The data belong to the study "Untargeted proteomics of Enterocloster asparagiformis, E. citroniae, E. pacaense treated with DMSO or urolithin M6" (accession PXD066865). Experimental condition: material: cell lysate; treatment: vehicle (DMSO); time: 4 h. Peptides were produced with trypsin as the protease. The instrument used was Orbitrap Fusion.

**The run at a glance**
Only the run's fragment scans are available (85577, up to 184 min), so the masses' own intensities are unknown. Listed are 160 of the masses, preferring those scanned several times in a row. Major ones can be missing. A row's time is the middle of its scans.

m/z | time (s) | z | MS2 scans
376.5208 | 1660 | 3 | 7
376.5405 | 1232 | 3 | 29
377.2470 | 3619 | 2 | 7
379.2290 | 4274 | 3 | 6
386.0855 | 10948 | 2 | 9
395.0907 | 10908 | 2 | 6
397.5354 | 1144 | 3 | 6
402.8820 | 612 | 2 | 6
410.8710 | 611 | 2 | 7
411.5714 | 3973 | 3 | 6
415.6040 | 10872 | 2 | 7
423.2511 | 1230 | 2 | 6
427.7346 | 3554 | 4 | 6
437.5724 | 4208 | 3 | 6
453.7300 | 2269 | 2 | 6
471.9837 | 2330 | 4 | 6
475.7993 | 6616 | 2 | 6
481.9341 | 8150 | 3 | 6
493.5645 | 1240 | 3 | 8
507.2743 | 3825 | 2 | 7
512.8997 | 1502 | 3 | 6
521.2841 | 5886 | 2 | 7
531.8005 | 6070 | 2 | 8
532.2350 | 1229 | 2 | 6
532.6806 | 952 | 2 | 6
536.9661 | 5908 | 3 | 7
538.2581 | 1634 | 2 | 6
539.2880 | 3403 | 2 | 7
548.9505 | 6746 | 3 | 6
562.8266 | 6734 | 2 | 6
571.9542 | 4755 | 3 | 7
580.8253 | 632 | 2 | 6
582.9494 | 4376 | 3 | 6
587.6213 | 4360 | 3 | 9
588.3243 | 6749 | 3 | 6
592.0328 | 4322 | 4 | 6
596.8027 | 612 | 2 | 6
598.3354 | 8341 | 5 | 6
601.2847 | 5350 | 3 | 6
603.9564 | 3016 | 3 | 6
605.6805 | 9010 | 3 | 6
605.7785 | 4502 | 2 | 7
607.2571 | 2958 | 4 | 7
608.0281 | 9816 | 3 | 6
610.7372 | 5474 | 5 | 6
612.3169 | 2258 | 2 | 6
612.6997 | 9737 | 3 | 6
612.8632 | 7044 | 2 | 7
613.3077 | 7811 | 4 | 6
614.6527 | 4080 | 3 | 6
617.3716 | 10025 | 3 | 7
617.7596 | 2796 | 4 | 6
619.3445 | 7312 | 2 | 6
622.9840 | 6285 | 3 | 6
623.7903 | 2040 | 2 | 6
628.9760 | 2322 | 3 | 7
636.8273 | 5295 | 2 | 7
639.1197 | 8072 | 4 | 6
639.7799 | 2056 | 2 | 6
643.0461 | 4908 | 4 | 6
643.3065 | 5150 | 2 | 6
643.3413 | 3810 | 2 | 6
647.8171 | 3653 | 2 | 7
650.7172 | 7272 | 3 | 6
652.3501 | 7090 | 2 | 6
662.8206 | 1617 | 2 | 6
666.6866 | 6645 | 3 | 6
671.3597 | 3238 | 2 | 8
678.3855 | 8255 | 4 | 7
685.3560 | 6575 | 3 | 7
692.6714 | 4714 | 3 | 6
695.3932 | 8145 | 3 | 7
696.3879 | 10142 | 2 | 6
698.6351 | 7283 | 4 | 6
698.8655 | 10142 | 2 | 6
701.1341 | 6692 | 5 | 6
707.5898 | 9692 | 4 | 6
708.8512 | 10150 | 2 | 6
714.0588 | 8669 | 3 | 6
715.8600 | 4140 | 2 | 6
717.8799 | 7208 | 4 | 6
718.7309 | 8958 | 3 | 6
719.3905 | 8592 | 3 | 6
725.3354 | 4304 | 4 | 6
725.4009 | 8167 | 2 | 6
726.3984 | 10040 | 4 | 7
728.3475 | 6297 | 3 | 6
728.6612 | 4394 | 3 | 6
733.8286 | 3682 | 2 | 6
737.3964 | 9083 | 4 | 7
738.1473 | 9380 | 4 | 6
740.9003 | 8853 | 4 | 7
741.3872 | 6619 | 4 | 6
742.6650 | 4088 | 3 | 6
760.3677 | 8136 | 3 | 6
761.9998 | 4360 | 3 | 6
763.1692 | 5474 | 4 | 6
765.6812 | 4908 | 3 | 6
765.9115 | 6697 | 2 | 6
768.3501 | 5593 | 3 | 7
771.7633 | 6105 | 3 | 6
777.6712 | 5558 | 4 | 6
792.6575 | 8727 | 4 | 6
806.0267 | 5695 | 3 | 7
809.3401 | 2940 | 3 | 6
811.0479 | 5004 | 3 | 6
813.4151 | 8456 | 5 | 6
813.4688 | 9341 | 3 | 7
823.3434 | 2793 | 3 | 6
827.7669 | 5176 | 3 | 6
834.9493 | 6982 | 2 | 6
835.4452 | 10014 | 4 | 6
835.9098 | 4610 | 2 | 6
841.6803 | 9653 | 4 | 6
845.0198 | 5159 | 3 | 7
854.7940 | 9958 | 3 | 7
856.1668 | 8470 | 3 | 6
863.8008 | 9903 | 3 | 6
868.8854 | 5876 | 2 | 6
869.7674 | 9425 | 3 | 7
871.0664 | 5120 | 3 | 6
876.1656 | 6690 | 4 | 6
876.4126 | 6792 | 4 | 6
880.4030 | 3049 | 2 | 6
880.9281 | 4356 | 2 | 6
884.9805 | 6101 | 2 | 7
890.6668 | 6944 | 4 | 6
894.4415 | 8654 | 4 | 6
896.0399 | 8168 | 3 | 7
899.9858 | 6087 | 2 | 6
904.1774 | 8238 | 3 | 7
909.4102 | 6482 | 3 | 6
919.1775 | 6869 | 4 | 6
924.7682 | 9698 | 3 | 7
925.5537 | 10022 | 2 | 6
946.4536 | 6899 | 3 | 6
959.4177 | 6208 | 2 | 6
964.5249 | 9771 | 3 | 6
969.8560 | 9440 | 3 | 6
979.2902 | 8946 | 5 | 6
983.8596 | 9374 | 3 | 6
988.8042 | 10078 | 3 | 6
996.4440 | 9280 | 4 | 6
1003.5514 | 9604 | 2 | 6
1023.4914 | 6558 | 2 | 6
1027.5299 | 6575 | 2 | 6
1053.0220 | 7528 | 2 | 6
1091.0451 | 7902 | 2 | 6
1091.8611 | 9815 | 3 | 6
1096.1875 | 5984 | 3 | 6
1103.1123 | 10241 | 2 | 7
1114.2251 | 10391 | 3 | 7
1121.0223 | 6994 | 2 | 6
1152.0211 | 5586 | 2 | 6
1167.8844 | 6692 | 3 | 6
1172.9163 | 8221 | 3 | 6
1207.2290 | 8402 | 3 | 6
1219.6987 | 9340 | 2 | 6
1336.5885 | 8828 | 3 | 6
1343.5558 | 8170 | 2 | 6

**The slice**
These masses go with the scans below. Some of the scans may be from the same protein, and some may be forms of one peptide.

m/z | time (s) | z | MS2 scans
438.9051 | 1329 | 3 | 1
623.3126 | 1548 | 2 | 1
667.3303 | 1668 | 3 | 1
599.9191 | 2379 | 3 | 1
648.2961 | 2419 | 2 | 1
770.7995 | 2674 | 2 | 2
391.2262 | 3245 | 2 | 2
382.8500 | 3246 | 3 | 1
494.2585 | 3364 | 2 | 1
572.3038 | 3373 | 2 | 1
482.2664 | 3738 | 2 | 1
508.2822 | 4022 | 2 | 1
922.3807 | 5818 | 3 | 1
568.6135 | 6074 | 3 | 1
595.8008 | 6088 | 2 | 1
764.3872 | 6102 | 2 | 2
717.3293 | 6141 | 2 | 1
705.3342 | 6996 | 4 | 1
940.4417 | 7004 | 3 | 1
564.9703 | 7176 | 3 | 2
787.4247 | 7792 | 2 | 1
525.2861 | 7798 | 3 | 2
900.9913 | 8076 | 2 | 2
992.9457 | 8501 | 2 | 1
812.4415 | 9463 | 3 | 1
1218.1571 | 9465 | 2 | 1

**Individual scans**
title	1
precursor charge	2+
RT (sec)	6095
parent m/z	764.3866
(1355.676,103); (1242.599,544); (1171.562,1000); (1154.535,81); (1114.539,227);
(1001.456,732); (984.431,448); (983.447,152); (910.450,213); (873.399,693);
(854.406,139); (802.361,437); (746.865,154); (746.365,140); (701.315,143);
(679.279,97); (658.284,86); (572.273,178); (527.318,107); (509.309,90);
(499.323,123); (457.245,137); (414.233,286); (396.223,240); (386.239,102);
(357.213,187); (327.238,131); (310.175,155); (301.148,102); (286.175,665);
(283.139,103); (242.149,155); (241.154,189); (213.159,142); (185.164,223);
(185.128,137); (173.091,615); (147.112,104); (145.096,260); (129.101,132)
Plausible peptides:
1. TALAGIQATEDFYK (99%)
Peak labels: 129.101 is y1-H2O, 145.096 is a2, 147.112 is y1, 173.091 is b2, 185.128 is int(AL), 242.149 is int(IQ), 283.139 is int(QAT-H2O), 286.175 is b3, 301.148 is int(QAT), 310.175 is y2, 357.213 is b4, 386.239 is a5, 396.223 is b5-H2O, 414.233 is b5, 457.245 is y3, 499.323 is a6, 509.309 is b6-H2O, 527.318 is b6, 572.273 is y4, 701.315 is y5, 802.361 is y6, 873.399 is y7, 983.447 is y8-H2O, 984.431 is y8-NH3, 1001.456 is y8, 1114.539 is y9, 1154.535 is y10-NH3, 1171.562 is y10, 1242.599 is y11, 1355.676 is y12

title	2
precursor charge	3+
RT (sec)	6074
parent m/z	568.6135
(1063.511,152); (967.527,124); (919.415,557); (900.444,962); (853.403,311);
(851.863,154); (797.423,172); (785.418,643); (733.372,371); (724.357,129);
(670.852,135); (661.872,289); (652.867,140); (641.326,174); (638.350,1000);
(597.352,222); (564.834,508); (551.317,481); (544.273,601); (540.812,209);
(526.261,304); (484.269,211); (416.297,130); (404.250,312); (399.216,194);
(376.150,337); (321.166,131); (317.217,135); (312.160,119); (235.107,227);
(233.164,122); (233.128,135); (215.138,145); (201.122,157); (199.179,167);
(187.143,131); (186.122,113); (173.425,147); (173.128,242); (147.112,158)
Plausible peptides:
1. GKVDGSPYDFSFSGLK (99%)
Peak labels: 147.112 is y1, 186.122 is b2, 235.107 is int(FS), 312.160 is b7-H2O++, 317.217 is y3, 321.166 is b7++, 376.150 is int(PYD), 404.250 is y4, 526.261 is b6-H2O, 544.273 is b6, 551.317 is y5, 638.350 is y6, 641.326 is b7, 785.418 is y7, 900.444 is y8, 919.415 is b9, 1063.511 is y9
Likely interfering peptide: GTLHLSDEVEIIGIHEDIRK, charge 4, m/z 569.31; its peaks: 416.297 is y3, 724.357 is b7, 797.423 is y6, 853.403 is b8, 967.527 is y8

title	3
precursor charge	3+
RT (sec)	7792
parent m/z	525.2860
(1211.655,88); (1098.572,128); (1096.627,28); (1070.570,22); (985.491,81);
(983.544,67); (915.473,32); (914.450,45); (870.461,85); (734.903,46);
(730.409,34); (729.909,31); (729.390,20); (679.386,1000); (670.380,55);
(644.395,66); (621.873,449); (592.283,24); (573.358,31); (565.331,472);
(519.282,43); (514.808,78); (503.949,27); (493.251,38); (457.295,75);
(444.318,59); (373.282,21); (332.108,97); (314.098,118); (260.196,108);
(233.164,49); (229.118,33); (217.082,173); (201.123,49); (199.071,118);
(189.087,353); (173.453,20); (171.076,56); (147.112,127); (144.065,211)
Plausible peptides:
1. DTDLTDRIAEALLK (99%)
Peak labels: 147.112 is y1, 189.087 is a2, 199.071 is b2-H2O, 201.123 is int(DL-CO), 217.082 is b2, 229.118 is int(DL), 260.196 is y2, 314.098 is b3-H2O, 332.108 is b3, 373.282 is y3, 444.318 is y4, 457.295 is y8++, 514.808 is y9++, 519.282 is precursor-H2O+++, 565.331 is y10++, 573.358 is y5, 592.283 is b11-H2O++, 621.873 is y11++, 644.395 is y6, 670.380 is y12-H2O++, 679.386 is y12++, 729.909 is y13++, 730.409 is y13++ isotope

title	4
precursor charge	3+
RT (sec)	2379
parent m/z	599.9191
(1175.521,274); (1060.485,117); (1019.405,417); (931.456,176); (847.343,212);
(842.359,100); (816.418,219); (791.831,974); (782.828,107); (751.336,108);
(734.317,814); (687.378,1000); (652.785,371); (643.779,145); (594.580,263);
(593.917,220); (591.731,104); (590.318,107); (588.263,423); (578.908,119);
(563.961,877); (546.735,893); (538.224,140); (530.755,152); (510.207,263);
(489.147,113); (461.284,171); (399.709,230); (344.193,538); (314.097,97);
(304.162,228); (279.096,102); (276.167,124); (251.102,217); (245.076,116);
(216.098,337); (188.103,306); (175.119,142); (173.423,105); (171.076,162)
Plausible peptides:
1. NTDYEDEDEPEGKTR (99%)
Peak labels: 175.119 is y1, 188.103 is a2, 216.098 is b2, 245.076 is int(ED), 251.102 is int(DY-CO), 276.167 is y2, 279.096 is int(DY), 314.097 is b3-NH3, 344.193 is y6++, 399.709 is y7-H2O++, 461.284 is y4, 489.147 is int(EDED), 530.755 is y9++, 588.263 is y10++, 590.318 is y5, 593.917 is precursor-H2O+++, 643.779 is y11-H2O++, 652.785 is y11++, 687.378 is y6, 734.317 is y12++, 782.828 is y13-H2O++, 791.831 is y13++, 816.418 is y7, 842.359 is y14++, 931.456 is y8, 1060.485 is y9, 1175.521 is y10

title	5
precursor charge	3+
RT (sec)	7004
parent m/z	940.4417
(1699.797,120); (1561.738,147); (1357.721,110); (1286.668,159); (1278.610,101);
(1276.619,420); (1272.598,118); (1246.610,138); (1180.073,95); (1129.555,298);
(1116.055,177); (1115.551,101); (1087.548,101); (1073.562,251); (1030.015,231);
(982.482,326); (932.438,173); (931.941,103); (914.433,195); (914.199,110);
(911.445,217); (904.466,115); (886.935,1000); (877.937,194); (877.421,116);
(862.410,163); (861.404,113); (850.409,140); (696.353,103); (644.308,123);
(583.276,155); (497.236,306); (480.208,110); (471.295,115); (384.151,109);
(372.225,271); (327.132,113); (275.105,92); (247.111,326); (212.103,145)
Plausible peptides:
1. C[+58.0055]IADGAGNPDVDVWTYFKHEAVPQK via the M+1 peak (80%)
2. C[+58.0055]IADGAGN[+0.9840]PDVDVWTYFKHEAVPQK (10%)
Peak labels (top candidate): 247.111 is a2, 275.105 is b2, 372.225 is y3, 471.295 is y4, 1030.015 is y17++, 1115.551 is y19++, 1116.055 is y19++ isotope, 1272.598 is b23++

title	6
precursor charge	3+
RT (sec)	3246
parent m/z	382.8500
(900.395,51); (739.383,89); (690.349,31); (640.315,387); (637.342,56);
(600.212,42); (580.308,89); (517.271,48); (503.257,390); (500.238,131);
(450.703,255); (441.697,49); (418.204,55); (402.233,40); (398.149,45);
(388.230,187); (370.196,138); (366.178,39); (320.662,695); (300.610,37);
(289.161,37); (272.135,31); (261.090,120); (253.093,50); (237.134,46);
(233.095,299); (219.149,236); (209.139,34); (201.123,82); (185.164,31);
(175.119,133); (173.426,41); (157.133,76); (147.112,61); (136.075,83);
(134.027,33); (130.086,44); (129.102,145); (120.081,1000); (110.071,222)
Plausible peptides:
1. FVC[+58.0055]VHDVNR (90%)
Peak labels: 110.071 is imm. H, 120.081 is imm. F, 175.119 is y1, 209.139 is int(VH-CO), 219.149 is a2, 233.095 is int(VC[+58.0055]-CO), 237.134 is int(VH), 253.093 is int(HD), 261.090 is int(VC[+58.0055]), 272.135 is y2-NH3, 289.161 is y2, 320.662 is y5++, 370.196 is y6++, 388.230 is y3, 398.149 is int(C[+58.0055]VH), 441.697 is y7-H2O++, 450.703 is y7++, 500.238 is y8++, 503.257 is y4, 640.315 is y5, 739.383 is y6, 900.395 is y7

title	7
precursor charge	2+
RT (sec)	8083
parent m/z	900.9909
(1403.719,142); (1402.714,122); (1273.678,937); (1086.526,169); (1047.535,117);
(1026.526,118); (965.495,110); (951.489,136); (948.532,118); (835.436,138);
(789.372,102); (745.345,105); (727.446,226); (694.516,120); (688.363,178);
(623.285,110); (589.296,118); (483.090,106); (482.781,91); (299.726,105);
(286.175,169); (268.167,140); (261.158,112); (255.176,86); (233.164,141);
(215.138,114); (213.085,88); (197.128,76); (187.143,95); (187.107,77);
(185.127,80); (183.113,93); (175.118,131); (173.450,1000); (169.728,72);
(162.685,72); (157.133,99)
Plausible peptides:
1. ALTLEPDILFVSEPTR (99%)
Peak labels: 157.133 is a2, 175.118 is y1, 185.127 is b2, 268.167 is b3-H2O, 286.175 is b3, 589.296 is y5, 688.363 is y6, 835.436 is y7, 948.532 is y8, 1273.678 is y11, 1402.714 is y12, 1403.719 is y12 isotope

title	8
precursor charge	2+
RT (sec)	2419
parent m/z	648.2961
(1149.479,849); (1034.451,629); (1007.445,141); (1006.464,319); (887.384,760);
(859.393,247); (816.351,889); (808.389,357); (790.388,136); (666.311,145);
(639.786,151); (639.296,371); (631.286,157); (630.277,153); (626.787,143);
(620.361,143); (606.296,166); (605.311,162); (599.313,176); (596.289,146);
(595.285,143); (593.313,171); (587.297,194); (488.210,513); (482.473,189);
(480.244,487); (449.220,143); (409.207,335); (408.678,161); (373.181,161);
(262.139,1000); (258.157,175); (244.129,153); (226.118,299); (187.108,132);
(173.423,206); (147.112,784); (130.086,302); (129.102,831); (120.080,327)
Plausible peptides:
1. TRDDAAGEAFDK (99%)
Peak labels: 120.080 is imm. F, 129.102 is y1-H2O, 130.086 is y1-NH3, 147.112 is y1, 244.129 is y2-H2O, 258.157 is b2, 262.139 is y2, 373.181 is b3, 408.678 is b8++, 409.207 is y3, 480.244 is y4, 488.210 is b4, 630.277 is b6, 639.296 is precursor-H2O++, 639.786 is precursor-NH3++, 666.311 is y6, 808.389 is y8, 816.351 is b8, 859.393 is a9, 887.384 is b9, 1006.464 is a10, 1034.451 is b10, 1149.479 is b11

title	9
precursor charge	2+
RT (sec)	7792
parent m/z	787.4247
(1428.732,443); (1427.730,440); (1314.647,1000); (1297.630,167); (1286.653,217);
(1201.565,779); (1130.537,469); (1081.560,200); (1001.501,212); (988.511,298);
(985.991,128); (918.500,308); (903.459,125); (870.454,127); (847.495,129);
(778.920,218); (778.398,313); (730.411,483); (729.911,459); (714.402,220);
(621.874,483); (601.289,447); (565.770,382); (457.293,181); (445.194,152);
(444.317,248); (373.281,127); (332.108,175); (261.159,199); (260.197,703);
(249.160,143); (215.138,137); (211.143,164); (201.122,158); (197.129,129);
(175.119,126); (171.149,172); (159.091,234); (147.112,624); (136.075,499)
Same neutral mass as scan 3, at another charge and at about the same time. Shared peaks include scan 3's b3, y1, y2, y3, y4, y8++, y11++ and y13++.
Plausible peptides:
1. DTDLTDRIAEALLK (99%)
Peak labels: 147.112 is y1, 197.129 is int(LT-H2O), 215.138 is int(LT), 260.197 is y2, 332.108 is b3, 373.281 is y3, 444.317 is y4, 445.194 is b4, 457.293 is y8++, 565.770 is b10++, 601.289 is b11++, 621.874 is y11++, 729.911 is y13++, 730.411 is y13++ isotope, 778.920 is precursor-NH3++, 1001.501 is b9, 1130.537 is b10, 1201.565 is b11, 1286.653 is a12, 1297.630 is b12-NH3, 1314.647 is b12, 1427.730 is b13, 1428.732 is b13 isotope

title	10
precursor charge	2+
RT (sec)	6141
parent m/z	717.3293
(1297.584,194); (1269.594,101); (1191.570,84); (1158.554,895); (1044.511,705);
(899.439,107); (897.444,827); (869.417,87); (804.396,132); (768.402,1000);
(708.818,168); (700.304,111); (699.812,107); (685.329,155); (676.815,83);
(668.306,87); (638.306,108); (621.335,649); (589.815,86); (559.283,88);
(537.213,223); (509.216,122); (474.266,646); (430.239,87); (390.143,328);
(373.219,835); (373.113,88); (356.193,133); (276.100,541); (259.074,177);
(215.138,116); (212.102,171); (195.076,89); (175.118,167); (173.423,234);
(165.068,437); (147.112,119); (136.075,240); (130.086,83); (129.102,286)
Plausible peptides:
1. M(+15.99)QNFEFFTPTR (99%)
Peak labels: 175.118 is y1, 212.102 is b2-CH4SO, 259.074 is b2-NH3, 276.100 is b2, 356.193 is y3-NH3, 373.113 is b3-NH3, 373.219 is y3, 390.143 is b3, 474.266 is y4, 509.216 is a4, 537.213 is b4, 621.335 is y5, 685.329 is precursor-CH4SO++, 708.818 is precursor-NH3++, 768.402 is y6, 897.444 is y7, 1044.511 is y8, 1158.554 is y9, 1269.594 is y10-NH3

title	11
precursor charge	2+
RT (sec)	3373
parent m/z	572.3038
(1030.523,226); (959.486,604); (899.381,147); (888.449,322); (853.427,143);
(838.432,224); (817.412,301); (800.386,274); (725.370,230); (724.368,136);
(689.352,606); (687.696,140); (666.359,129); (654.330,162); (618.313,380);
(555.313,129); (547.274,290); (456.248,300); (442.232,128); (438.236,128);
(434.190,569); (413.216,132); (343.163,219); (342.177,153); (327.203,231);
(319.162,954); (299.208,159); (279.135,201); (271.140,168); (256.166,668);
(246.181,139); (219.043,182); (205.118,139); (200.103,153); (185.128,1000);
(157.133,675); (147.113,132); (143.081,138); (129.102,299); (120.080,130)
Plausible peptides:
1. INDLVIDGER (45%)
2. none of these (55%)
Peak labels: 343.163 is b3, 438.236 is b4-H2O, 456.248 is b4, 555.313 is b5, 1030.523 is y9

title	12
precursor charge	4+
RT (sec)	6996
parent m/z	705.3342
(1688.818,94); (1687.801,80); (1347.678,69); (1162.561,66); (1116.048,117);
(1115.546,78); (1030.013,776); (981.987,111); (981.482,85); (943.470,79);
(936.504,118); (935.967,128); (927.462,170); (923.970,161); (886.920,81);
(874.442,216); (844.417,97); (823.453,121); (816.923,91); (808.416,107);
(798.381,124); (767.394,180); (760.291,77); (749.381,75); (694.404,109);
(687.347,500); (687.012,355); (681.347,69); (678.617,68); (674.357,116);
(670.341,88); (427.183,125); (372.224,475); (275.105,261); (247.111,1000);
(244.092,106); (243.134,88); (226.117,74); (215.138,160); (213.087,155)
Plausible peptides:
1. C[+58.0055]IADGAGNPDVDVWTYFKHEAVPQK (90%)
Peak labels: 213.087 is int(PD), 226.117 is int(PQ), 244.092 is int(ADG), 247.111 is a2, 275.105 is b2, 372.224 is y3, 427.183 is int(PDVD), 674.357 is y11++, 687.012 is y17+++, 687.347 is y17+++ isotope, 760.291 is b8, 767.394 is y12++, 816.923 is y13++, 874.442 is y14++, 923.970 is y15++, 981.482 is y16++, 981.987 is y16++ isotope, 1030.013 is y17++, 1115.546 is y19++, 1116.048 is y19++ isotope

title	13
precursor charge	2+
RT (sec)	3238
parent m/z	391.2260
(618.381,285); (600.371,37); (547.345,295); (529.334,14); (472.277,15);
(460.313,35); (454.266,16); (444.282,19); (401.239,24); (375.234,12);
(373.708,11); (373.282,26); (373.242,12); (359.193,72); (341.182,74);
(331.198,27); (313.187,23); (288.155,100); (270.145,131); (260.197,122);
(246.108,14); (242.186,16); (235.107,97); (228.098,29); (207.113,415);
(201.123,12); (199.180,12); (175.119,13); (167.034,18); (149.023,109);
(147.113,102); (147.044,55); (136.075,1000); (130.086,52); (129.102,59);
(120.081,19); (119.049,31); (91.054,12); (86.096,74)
Plausible peptides:
1. AYSSLLK (80%)
2. YASSLLK (20%)
Peak labels (top candidate): 86.096 is imm. L/I, 129.102 is y1-H2O, 130.086 is y1-NH3, 136.075 is imm. Y, 147.113 is y1, 201.123 is int(SL), 207.113 is a2, 235.107 is b2, 242.186 is y2-H2O, 260.197 is y2, 270.145 is int(SSL-H2O), 288.155 is int(SSL), 373.282 is y3, 401.239 is int(SSLL), 460.313 is y4, 529.334 is y5-H2O, 547.345 is y5

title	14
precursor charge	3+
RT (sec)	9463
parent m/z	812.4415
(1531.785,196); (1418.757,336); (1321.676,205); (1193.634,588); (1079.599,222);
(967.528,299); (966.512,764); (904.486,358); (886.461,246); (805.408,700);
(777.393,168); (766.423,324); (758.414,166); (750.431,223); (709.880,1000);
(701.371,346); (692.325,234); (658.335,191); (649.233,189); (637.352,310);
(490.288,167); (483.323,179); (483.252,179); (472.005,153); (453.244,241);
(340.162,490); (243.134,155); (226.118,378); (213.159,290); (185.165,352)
Plausible peptides:
1. VITSEQFVLPQNLDTLFETIK (99%)
Peak labels: 185.165 is a2, 213.159 is b2, 226.118 is int(PQ), 340.162 is int(PQN), 453.244 is int(LPQN), 490.288 is y4, 637.352 is y5, 658.335 is b6, 701.371 is y12-NH3++, 709.880 is y12++, 750.431 is y6, 766.423 is y13++, 805.408 is b7, 886.461 is b8-H2O, 904.486 is b8, 966.512 is y8, 1079.599 is y9, 1193.634 is y10, 1321.676 is y11, 1418.757 is y12

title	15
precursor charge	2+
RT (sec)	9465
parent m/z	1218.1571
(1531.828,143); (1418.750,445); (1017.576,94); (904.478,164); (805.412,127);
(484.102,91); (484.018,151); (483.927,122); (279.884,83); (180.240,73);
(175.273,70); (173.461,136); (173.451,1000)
The same neutral mass as scan 14, at another charge and at about the same time. Recurring here: that scan's b7, b8 and y12.
Plausible peptides:
1. VITSEQFVLPQNLDTLFETIK (60%)
2. none of these (40%)
Peak labels: 805.412 is b7, 904.478 is b8, 1017.576 is b9, 1418.750 is y12, 1531.828 is y13

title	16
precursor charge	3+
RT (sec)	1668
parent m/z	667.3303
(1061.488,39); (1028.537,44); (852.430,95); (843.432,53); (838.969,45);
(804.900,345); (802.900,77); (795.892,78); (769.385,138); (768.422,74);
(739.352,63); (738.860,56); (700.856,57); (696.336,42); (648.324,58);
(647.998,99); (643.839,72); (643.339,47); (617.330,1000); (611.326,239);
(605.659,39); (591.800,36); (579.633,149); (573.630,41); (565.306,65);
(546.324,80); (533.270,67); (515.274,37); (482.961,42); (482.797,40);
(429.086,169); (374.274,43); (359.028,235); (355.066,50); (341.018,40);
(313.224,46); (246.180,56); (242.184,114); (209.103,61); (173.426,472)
Plausible peptides: unassigned

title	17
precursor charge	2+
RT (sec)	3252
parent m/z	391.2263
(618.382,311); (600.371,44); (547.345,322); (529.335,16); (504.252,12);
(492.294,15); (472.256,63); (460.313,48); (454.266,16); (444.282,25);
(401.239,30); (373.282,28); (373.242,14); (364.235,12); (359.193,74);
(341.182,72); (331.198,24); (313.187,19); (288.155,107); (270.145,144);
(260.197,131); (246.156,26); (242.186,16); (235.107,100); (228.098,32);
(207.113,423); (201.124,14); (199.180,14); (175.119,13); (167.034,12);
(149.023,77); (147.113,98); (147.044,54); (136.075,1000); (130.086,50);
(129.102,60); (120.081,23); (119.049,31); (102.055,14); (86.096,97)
Plausible peptides:
1. AYSSLLK (85%)
2. YASSLLK (10%)
Peak labels (top candidate): 86.096 is imm. L/I, 129.102 is y1-H2O, 130.086 is y1-NH3, 136.075 is imm. Y, 147.113 is y1, 201.124 is int(SL), 207.113 is a2, 235.107 is b2, 242.186 is y2-H2O, 260.197 is y2, 270.145 is int(SSL-H2O), 288.155 is int(SSL), 373.282 is y3, 401.239 is int(SSLL), 460.313 is y4, 529.335 is y5-H2O, 547.345 is y5

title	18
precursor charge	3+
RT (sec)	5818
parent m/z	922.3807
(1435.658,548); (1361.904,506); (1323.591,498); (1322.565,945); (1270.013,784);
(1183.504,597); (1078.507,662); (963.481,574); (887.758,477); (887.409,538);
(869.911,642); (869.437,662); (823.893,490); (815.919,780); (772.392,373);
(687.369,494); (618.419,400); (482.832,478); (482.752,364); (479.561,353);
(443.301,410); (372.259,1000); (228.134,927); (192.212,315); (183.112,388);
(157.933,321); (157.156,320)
Plausible peptides:
1. LNGDEEDDDYYLDEDFEDEAPKK via the M+1 peak (90%)
Peak labels: 228.134 is b2, 372.259 is y3, 443.301 is y4, 687.369 is y6, 963.481 is y8, 1078.507 is y9, 1322.565 is y11, 1435.658 is y12

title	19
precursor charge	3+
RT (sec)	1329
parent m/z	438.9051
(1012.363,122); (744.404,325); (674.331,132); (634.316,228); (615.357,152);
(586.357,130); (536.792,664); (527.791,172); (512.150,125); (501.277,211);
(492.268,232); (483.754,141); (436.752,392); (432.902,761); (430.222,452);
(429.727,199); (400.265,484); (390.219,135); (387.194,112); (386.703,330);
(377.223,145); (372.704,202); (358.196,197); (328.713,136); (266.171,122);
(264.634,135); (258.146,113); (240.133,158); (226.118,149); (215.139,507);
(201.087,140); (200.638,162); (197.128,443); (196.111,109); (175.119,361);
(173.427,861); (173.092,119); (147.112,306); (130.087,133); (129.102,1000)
Plausible peptides:
1. ELAEKETNPKR (99%)
Peak labels: 173.092 is int(AE-CO), 175.119 is y1, 200.638 is y3++, 201.087 is int(AE), 215.139 is a2, 240.133 is int(EK-H2O), 258.146 is int(EK), 358.196 is y9+++, 372.704 is y6++, 400.265 is y3, 432.902 is precursor-H2O+++, 436.752 is y7++, 492.268 is y8-H2O++, 501.277 is y8++, 527.791 is y9-H2O++, 536.792 is y9++, 615.357 is y5, 744.404 is y6

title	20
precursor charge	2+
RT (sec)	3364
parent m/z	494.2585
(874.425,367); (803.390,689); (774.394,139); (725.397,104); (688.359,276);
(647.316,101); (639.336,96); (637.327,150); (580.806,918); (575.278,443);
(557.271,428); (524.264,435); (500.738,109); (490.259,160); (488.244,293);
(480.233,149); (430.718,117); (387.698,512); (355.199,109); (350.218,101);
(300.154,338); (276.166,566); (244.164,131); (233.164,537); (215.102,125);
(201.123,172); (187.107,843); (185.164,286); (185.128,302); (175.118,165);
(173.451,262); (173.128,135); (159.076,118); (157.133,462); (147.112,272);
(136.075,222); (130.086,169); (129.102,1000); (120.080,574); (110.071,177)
Plausible peptides:
1. IADLSPDTR (99%)
Peak labels: 157.133 is a2, 175.118 is y1, 185.128 is b2, 276.166 is y2, 300.154 is b3, 488.244 is y4, 557.271 is y5-H2O, 575.278 is y5, 688.359 is y6, 803.390 is y7, 874.425 is y8

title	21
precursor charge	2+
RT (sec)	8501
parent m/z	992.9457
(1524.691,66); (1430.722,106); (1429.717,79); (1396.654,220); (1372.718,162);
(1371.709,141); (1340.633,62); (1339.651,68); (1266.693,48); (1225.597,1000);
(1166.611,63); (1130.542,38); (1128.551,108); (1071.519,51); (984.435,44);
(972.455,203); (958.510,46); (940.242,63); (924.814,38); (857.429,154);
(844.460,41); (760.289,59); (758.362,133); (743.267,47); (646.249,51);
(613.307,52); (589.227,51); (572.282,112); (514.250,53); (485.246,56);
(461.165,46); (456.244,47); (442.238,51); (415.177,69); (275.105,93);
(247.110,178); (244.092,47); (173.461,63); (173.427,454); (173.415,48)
Plausible peptides:
1. C[+58.0055]IADGAGNPGVDVWSYFR (90%)
Peak labels: 244.092 is int(ADG), 247.110 is a2, 275.105 is b2, 461.165 is b4, 485.246 is y3, 572.282 is y4, 589.227 is b6, 613.307 is y10++, 646.249 is b7, 743.267 is b8-NH3, 758.362 is y5, 760.289 is b8, 857.429 is y6, 972.455 is y7, 984.435 is precursor-NH3++, 1071.519 is y8, 1128.551 is y9, 1225.597 is y10, 1339.651 is y11, 1396.654 is y12

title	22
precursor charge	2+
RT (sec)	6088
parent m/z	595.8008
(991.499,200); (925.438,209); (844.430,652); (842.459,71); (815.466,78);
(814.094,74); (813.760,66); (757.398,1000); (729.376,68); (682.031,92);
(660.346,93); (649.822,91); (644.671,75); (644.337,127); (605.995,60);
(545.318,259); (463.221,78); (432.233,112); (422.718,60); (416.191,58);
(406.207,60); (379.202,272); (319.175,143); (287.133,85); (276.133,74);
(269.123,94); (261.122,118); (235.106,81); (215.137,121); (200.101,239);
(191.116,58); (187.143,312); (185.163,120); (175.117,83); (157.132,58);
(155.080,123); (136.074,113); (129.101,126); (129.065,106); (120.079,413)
Plausible peptides:
1. AGAFSPDIAWR (99%)
Peak labels: 120.079 is imm. F, 129.065 is b2, 175.117 is y1, 200.101 is b3, 235.106 is int(FS), 276.133 is int(GAF), 379.202 is y6++, 416.191 is b5-H2O, 422.718 is y7++, 432.233 is y3, 545.318 is y4, 660.346 is y5, 757.398 is y6, 844.430 is y7, 991.499 is y8

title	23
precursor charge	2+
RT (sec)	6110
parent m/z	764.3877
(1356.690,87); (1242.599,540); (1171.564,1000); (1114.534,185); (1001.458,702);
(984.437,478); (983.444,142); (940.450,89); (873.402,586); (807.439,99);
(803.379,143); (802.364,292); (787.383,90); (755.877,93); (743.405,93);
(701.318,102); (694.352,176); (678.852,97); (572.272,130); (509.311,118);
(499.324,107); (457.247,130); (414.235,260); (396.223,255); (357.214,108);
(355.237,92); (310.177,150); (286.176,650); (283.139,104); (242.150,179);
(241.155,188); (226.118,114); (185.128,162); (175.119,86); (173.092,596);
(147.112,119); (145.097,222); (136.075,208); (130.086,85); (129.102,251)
Same precursor as scan 1 and at about the same time. Recurring here: scan 1's y4, y5, y6, y7, y8, y9, y10 and y11.
Plausible peptides:
1. TALAGIQATEDFYK (99%)
Peak labels: 129.102 is y1-H2O, 130.086 is y1-NH3, 136.075 is imm. Y, 145.097 is a2, 147.112 is y1, 173.092 is b2, 185.128 is int(AL), 242.150 is int(IQ), 286.176 is b3, 310.177 is y2, 355.237 is int(LAGI), 357.214 is b4, 396.223 is b5-H2O, 414.235 is b5, 457.247 is y3, 509.311 is b6-H2O, 572.272 is y4, 701.318 is y5, 755.877 is precursor-NH3++, 802.364 is y6, 873.402 is y7, 983.444 is y8-H2O, 984.437 is y8-NH3, 1001.458 is y8, 1114.534 is y9, 1171.564 is y10, 1242.599 is y11

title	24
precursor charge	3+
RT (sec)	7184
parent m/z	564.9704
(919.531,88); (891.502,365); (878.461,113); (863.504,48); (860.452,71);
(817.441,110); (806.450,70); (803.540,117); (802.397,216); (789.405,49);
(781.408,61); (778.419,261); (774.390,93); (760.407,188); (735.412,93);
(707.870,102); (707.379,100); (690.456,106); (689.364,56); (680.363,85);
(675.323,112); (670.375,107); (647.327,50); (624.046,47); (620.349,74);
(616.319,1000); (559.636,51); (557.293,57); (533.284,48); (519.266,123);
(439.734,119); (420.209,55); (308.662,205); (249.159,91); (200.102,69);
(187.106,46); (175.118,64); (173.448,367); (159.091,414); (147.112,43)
Plausible peptides:
1. IAHGAGLSALWPSWAR (90%)
Peak labels: 159.091 is imm. W, 175.118 is y1, 308.662 is y5++, 519.266 is y4, 616.319 is y5, 620.349 is b7, 707.379 is b8, 760.407 is b9-H2O, 778.419 is b9, 781.408 is y15-H2O++, 802.397 is y6, 863.504 is a10, 891.502 is b10

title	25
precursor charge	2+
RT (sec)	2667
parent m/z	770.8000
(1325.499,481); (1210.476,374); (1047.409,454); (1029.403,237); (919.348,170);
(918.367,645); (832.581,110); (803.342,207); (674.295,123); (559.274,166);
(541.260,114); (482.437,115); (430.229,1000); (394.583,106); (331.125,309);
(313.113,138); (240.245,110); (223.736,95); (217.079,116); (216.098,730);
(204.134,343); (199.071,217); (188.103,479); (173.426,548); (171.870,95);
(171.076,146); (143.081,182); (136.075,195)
Relative to scan 4, the neutral mass is about 257.15 Da lighter. The peaks in common include that scan's b2. Shifted by that mass: scan 4's y4 to 204.134 (y2 here), y6 to 430.229 (y4 here), y7 to 559.274 (y5 here), y8 to 674.295 (y6 here), y9 to 803.342 (y7 here).
Plausible peptides:
1. NTDYEDEDEPEGK (99%)
Peak labels: 136.075 is imm. Y, 188.103 is a2, 199.071 is b2-NH3, 204.134 is y2, 216.098 is b2, 313.113 is b3-H2O, 331.125 is b3, 430.229 is y4, 541.260 is y5-H2O, 559.274 is y5, 674.295 is y6, 803.342 is y7, 918.367 is y8, 1029.403 is y9-H2O, 1047.409 is y9, 1210.476 is y10, 1325.499 is y11

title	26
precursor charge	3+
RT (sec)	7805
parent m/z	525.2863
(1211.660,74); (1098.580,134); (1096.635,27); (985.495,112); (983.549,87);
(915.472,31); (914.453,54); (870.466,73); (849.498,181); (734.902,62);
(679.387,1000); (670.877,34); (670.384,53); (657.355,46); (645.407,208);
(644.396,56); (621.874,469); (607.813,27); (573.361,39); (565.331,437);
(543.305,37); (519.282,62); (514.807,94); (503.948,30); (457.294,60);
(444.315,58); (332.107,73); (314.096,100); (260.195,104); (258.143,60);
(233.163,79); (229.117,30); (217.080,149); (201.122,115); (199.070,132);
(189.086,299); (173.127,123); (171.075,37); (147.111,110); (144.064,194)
The same precursor as scan 3 and at about the same time. The peaks in common include that scan's y4, y5, y6, y8++, y9++, y10++, y11++ and y12++.
Plausible peptides:
1. DTDLTDRIAEALLK (99%)
Peak labels: 147.111 is y1, 189.086 is a2, 199.070 is b2-H2O, 201.122 is int(DL-CO), 217.080 is b2, 229.117 is int(DL), 260.195 is y2, 314.096 is b3-H2O, 332.107 is b3, 444.315 is y4, 457.294 is y8++, 514.807 is y9++, 519.282 is precursor-H2O+++, 565.331 is y10++, 573.361 is y5, 621.874 is y11++, 644.396 is y6, 670.384 is y12-H2O++, 670.877 is y12-NH3++, 679.387 is y12++

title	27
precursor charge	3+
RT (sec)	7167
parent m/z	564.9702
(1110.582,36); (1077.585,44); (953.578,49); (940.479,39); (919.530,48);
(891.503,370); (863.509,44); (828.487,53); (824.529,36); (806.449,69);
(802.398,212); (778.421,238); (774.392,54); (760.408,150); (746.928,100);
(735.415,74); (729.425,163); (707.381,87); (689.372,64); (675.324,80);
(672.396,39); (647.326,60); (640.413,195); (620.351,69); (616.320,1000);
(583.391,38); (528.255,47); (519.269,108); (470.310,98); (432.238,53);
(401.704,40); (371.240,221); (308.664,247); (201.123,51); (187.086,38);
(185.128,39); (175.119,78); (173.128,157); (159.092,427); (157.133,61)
The same precursor as scan 24 and at about the same time. Recurring here: that scan's b8, b9, b10, y1, y4, y5, y5++ and y6.
Plausible peptides:
1. IAHGAGLSALWPSWAR (99%)
Peak labels: 157.133 is a2, 159.092 is imm. W, 173.128 is int(LS-CO), 175.119 is y1, 185.128 is b2, 201.123 is int(LS), 308.664 is y5++, 401.704 is y6++, 432.238 is y3, 519.269 is y4, 616.320 is y5, 620.351 is b7, 689.372 is b8-H2O, 707.381 is b8, 760.408 is b9-H2O, 778.421 is b9, 802.398 is y6, 863.509 is a10, 891.503 is b10, 1077.585 is b11

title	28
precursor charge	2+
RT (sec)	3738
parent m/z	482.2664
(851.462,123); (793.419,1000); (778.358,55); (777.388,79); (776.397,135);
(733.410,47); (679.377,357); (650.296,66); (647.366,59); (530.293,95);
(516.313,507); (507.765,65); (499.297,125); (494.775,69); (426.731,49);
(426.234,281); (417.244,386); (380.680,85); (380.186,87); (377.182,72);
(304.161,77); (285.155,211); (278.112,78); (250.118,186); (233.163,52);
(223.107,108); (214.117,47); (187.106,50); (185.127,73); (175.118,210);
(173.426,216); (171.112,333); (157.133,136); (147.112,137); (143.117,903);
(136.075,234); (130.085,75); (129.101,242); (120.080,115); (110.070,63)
Plausible peptides:
1. AVNYVIER (99%)
Peak labels: 136.075 is imm. Y, 143.117 is a2, 171.112 is b2, 175.118 is y1, 214.117 is int(VN), 250.118 is int(NY-CO), 278.112 is int(NY), 285.155 is b3, 304.161 is y2, 377.182 is int(VNY), 417.244 is y3, 516.313 is y4, 679.377 is y5, 776.397 is y6-NH3, 793.419 is y6

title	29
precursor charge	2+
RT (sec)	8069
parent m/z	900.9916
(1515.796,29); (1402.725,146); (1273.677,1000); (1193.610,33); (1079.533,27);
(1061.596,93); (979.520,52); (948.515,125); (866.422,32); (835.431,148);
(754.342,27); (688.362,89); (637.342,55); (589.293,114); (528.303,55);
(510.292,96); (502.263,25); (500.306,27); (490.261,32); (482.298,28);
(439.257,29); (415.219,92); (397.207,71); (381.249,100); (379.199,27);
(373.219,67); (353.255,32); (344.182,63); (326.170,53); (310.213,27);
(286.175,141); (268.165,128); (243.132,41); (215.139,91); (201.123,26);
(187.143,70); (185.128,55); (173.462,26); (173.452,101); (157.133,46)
The same precursor as scan 7 and at about the same time. Shared peaks include scan 7's b2, b3, y5, y6, y7, y8, y11 and y12.
Plausible peptides:
1. ALTLEPDILFVSEPTR (99%)
Peak labels: 157.133 is a2, 185.128 is b2, 187.143 is int(LT-CO), 215.139 is int(LT), 243.132 is int(LE), 268.165 is b3-H2O, 286.175 is b3, 326.170 is int(PDI), 344.182 is int(TLE), 373.219 is y3, 381.249 is b4-H2O, 439.257 is int(PDIL), 500.306 is a5, 502.263 is y4, 510.292 is b5-H2O, 528.303 is b5, 589.293 is y5, 637.342 is y11++, 688.362 is y6, 835.431 is y7, 948.515 is y8, 1061.596 is y9, 1273.677 is y11, 1402.725 is y12, 1515.796 is y13

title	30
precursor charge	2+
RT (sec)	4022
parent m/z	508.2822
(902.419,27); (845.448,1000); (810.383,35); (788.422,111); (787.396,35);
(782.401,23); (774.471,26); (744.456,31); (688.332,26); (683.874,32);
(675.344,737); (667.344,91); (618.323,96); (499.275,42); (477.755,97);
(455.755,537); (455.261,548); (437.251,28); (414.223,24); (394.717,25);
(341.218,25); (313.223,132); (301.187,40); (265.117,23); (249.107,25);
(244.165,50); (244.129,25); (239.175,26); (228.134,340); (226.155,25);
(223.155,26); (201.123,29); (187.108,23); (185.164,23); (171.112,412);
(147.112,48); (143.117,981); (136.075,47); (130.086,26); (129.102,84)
Plausible peptides:
1. AVGLGYPGGPK (99%)
Peak labels: 129.102 is y1-H2O, 130.086 is y1-NH3, 136.075 is imm. Y, 143.117 is a2, 147.112 is y1, 171.112 is b2, 226.155 is y2-H2O, 228.134 is b3, 244.165 is y2, 301.187 is y3, 313.223 is a4, 341.218 is b4, 394.717 is y8++, 455.261 is y5, 499.275 is precursor-H2O++, 618.323 is y6, 675.344 is y7, 788.422 is y8, 845.448 is y9

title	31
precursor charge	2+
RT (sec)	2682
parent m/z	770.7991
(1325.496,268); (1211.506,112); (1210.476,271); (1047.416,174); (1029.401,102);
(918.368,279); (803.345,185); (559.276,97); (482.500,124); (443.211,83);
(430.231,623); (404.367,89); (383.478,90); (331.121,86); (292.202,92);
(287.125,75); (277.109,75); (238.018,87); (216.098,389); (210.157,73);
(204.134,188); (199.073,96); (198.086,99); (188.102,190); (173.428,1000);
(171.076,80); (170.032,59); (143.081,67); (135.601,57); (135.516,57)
The same precursor as scan 25 and at about the same time. Recurring here: that scan's y2, y4, y5, y7, y8, y9, y10 and y11.
Plausible peptides:
1. NTDYEDEDEPEGK (99%)
Peak labels: 188.102 is a2, 198.086 is b2-H2O, 199.073 is b2-NH3, 204.134 is y2, 216.098 is b2, 331.121 is b3, 430.231 is y4, 559.276 is y5, 803.345 is y7, 918.368 is y8, 1029.401 is y9-H2O, 1047.416 is y9, 1210.476 is y10, 1325.496 is y11

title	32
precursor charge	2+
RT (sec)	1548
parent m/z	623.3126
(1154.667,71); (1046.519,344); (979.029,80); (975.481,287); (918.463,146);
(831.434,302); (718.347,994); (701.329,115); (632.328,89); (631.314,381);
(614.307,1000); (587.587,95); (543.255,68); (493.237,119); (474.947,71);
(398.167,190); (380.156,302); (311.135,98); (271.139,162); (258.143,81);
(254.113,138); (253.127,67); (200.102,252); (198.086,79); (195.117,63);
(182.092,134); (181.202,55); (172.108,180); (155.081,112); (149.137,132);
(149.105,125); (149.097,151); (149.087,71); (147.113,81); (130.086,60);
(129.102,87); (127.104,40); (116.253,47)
Plausible peptides:
1. QAAGSLSGGNQQK (99%)
Peak labels: 129.102 is y1-H2O, 130.086 is y1-NH3, 147.113 is y1, 172.108 is a2, 182.092 is b2-H2O, 200.102 is b2, 253.127 is b3-H2O, 254.113 is b3-NH3, 258.143 is y2-NH3, 271.139 is b3, 311.135 is b4-NH3, 398.167 is b5-NH3, 614.307 is precursor-H2O++, 631.314 is y6, 718.347 is y7, 831.434 is y8, 918.463 is y9, 975.481 is y10, 1046.519 is y11

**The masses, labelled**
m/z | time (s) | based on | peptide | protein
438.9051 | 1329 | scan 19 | ELAEKETNPKR | Pyruvate formate lyase family protein (A0ABV1DFM0)
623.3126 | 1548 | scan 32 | QAAGSLSGGNQQK | Simple sugar transport system ATP-binding protein (A0ABV2FRY7)
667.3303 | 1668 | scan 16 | no label | -
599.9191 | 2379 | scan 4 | NTDYEDEDEPEGKTR | sepF
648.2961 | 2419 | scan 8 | TRDDAAGEAFDK | tsaD
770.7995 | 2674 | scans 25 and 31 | NTDYEDEDEPEGK | sepF
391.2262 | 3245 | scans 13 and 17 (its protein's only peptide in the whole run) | AYSSLLK | Branched-chain amino acid ABC transporter, permease protein (C0CYV3) (rests on one peptide)
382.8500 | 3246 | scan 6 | FVC[+58.0055]VHDVNR | Iron-containing alcohol dehydrogenase (A0ABV1DC71)
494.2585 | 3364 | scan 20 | IADLSPDTR | tRNA A37 threonylcarbamoyladenosine dehydratase (A0ABV2FXY3)
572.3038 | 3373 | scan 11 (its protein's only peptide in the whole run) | INDLVIDGER (only a guess) | ParB/Sulfiredoxin domain-containing protein (A0ABV1DA24), if the peptide is right (rests on one peptide)
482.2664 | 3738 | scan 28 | AVNYVIER | tsaD
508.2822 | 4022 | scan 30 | AVGLGYPGGPK | tsaD
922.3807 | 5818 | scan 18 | LNGDEEDDDYYLDEDFEDEAPKK via the M+1 peak | sepF
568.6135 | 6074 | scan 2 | GKVDGSPYDFSFSGLK | tsaD
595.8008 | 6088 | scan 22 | AGAFSPDIAWR | Pyruvate formate lyase family protein (A0ABV1DFM0)
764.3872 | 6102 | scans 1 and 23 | TALAGIQATEDFYK | Iron-containing alcohol dehydrogenase (A0ABV1DC71)
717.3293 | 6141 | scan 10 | M(+15.99)QNFEFFTPTR | Iron-containing alcohol dehydrogenase (A0ABV1DC71)
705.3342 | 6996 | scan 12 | C[+58.0055]IADGAGNPDVDVWTYFKHEAVPQK | Iron-containing alcohol dehydrogenase (A0ABV1DC71)
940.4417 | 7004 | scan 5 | C[+58.0055]IADGAGNPDVDVWTYFKHEAVPQK via the M+1 peak (uncertain) | Iron-containing alcohol dehydrogenase (A0ABV1DC71)
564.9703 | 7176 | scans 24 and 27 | IAHGAGLSALWPSWAR | Iron-containing alcohol dehydrogenase (A0ABV1DC71)
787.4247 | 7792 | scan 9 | DTDLTDRIAEALLK | Iron-containing alcohol dehydrogenase (A0ABV1DC71)
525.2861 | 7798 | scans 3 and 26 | DTDLTDRIAEALLK | Iron-containing alcohol dehydrogenase (A0ABV1DC71)
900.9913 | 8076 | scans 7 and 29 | ALTLEPDILFVSEPTR | Simple sugar transport system ATP-binding protein (A0ABV2FRY7)
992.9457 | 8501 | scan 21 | C[+58.0055]IADGAGNPGVDVWSYFR | a variant or close relative of Iron-containing alcohol dehydrogenase (A0ABV1DC71)
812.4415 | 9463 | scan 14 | VITSEQFVLPQNLDTLFETIK | tRNA A37 threonylcarbamoyladenosine dehydratase (A0ABV2FXY3)
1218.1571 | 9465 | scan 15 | VITSEQFVLPQNLDTLFETIK (uncertain) | tRNA A37 threonylcarbamoyladenosine dehydratase (A0ABV2FXY3), if the peptide is right

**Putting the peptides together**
- Scans 1, 3, 5, 6, 9, 10, 12, 21, 23, 24, 26 and 27: 7 peptides of Iron-containing alcohol dehydrogenase (WMQ36_20105, A0ABV1DC71, Enterocloster hominis) or of its close relatives.
- Scans 2, 8, 28 and 30: 4 peptides of tRNA N6-adenosine threonylcarbamoyltransferase (tsaD, A0ABV1DCQ6, Enterocloster hominis). These scans cover residues 62-69, 165-176, 180-190 and 208-223 of its 344 residues.
- Scans 4, 18, 25 and 31: 3 peptides of Cell division protein SepF (sepF, C0D9X3, [Clostridium] asparagiforme). These scans cover residues 13-35 and 42-56 of its 169 residues.
- Scans 7, 29 and 32: 2 peptides of Simple sugar transport system ATP-binding protein (ABID13_000407, A0ABV2FRY7, Enterocloster citroniae). These scans cover residues 424-436 and 442-457 of its 536 residues.
- Scans 14 and 20: 2 peptides of tRNA A37 threonylcarbamoyladenosine dehydratase (ABID13_002543, A0ABV2FXY3, Enterocloster citroniae). These scans cover residues 85-114 of its 246 residues. Scan 15 may belong here too.
- Scans 19 and 22: 2 peptides of Pyruvate formate lyase family protein (WMQ36_29850, A0ABV1DFM0, Enterocloster hominis). These scans cover residues 141-151 and 291-301 of its 416 residues.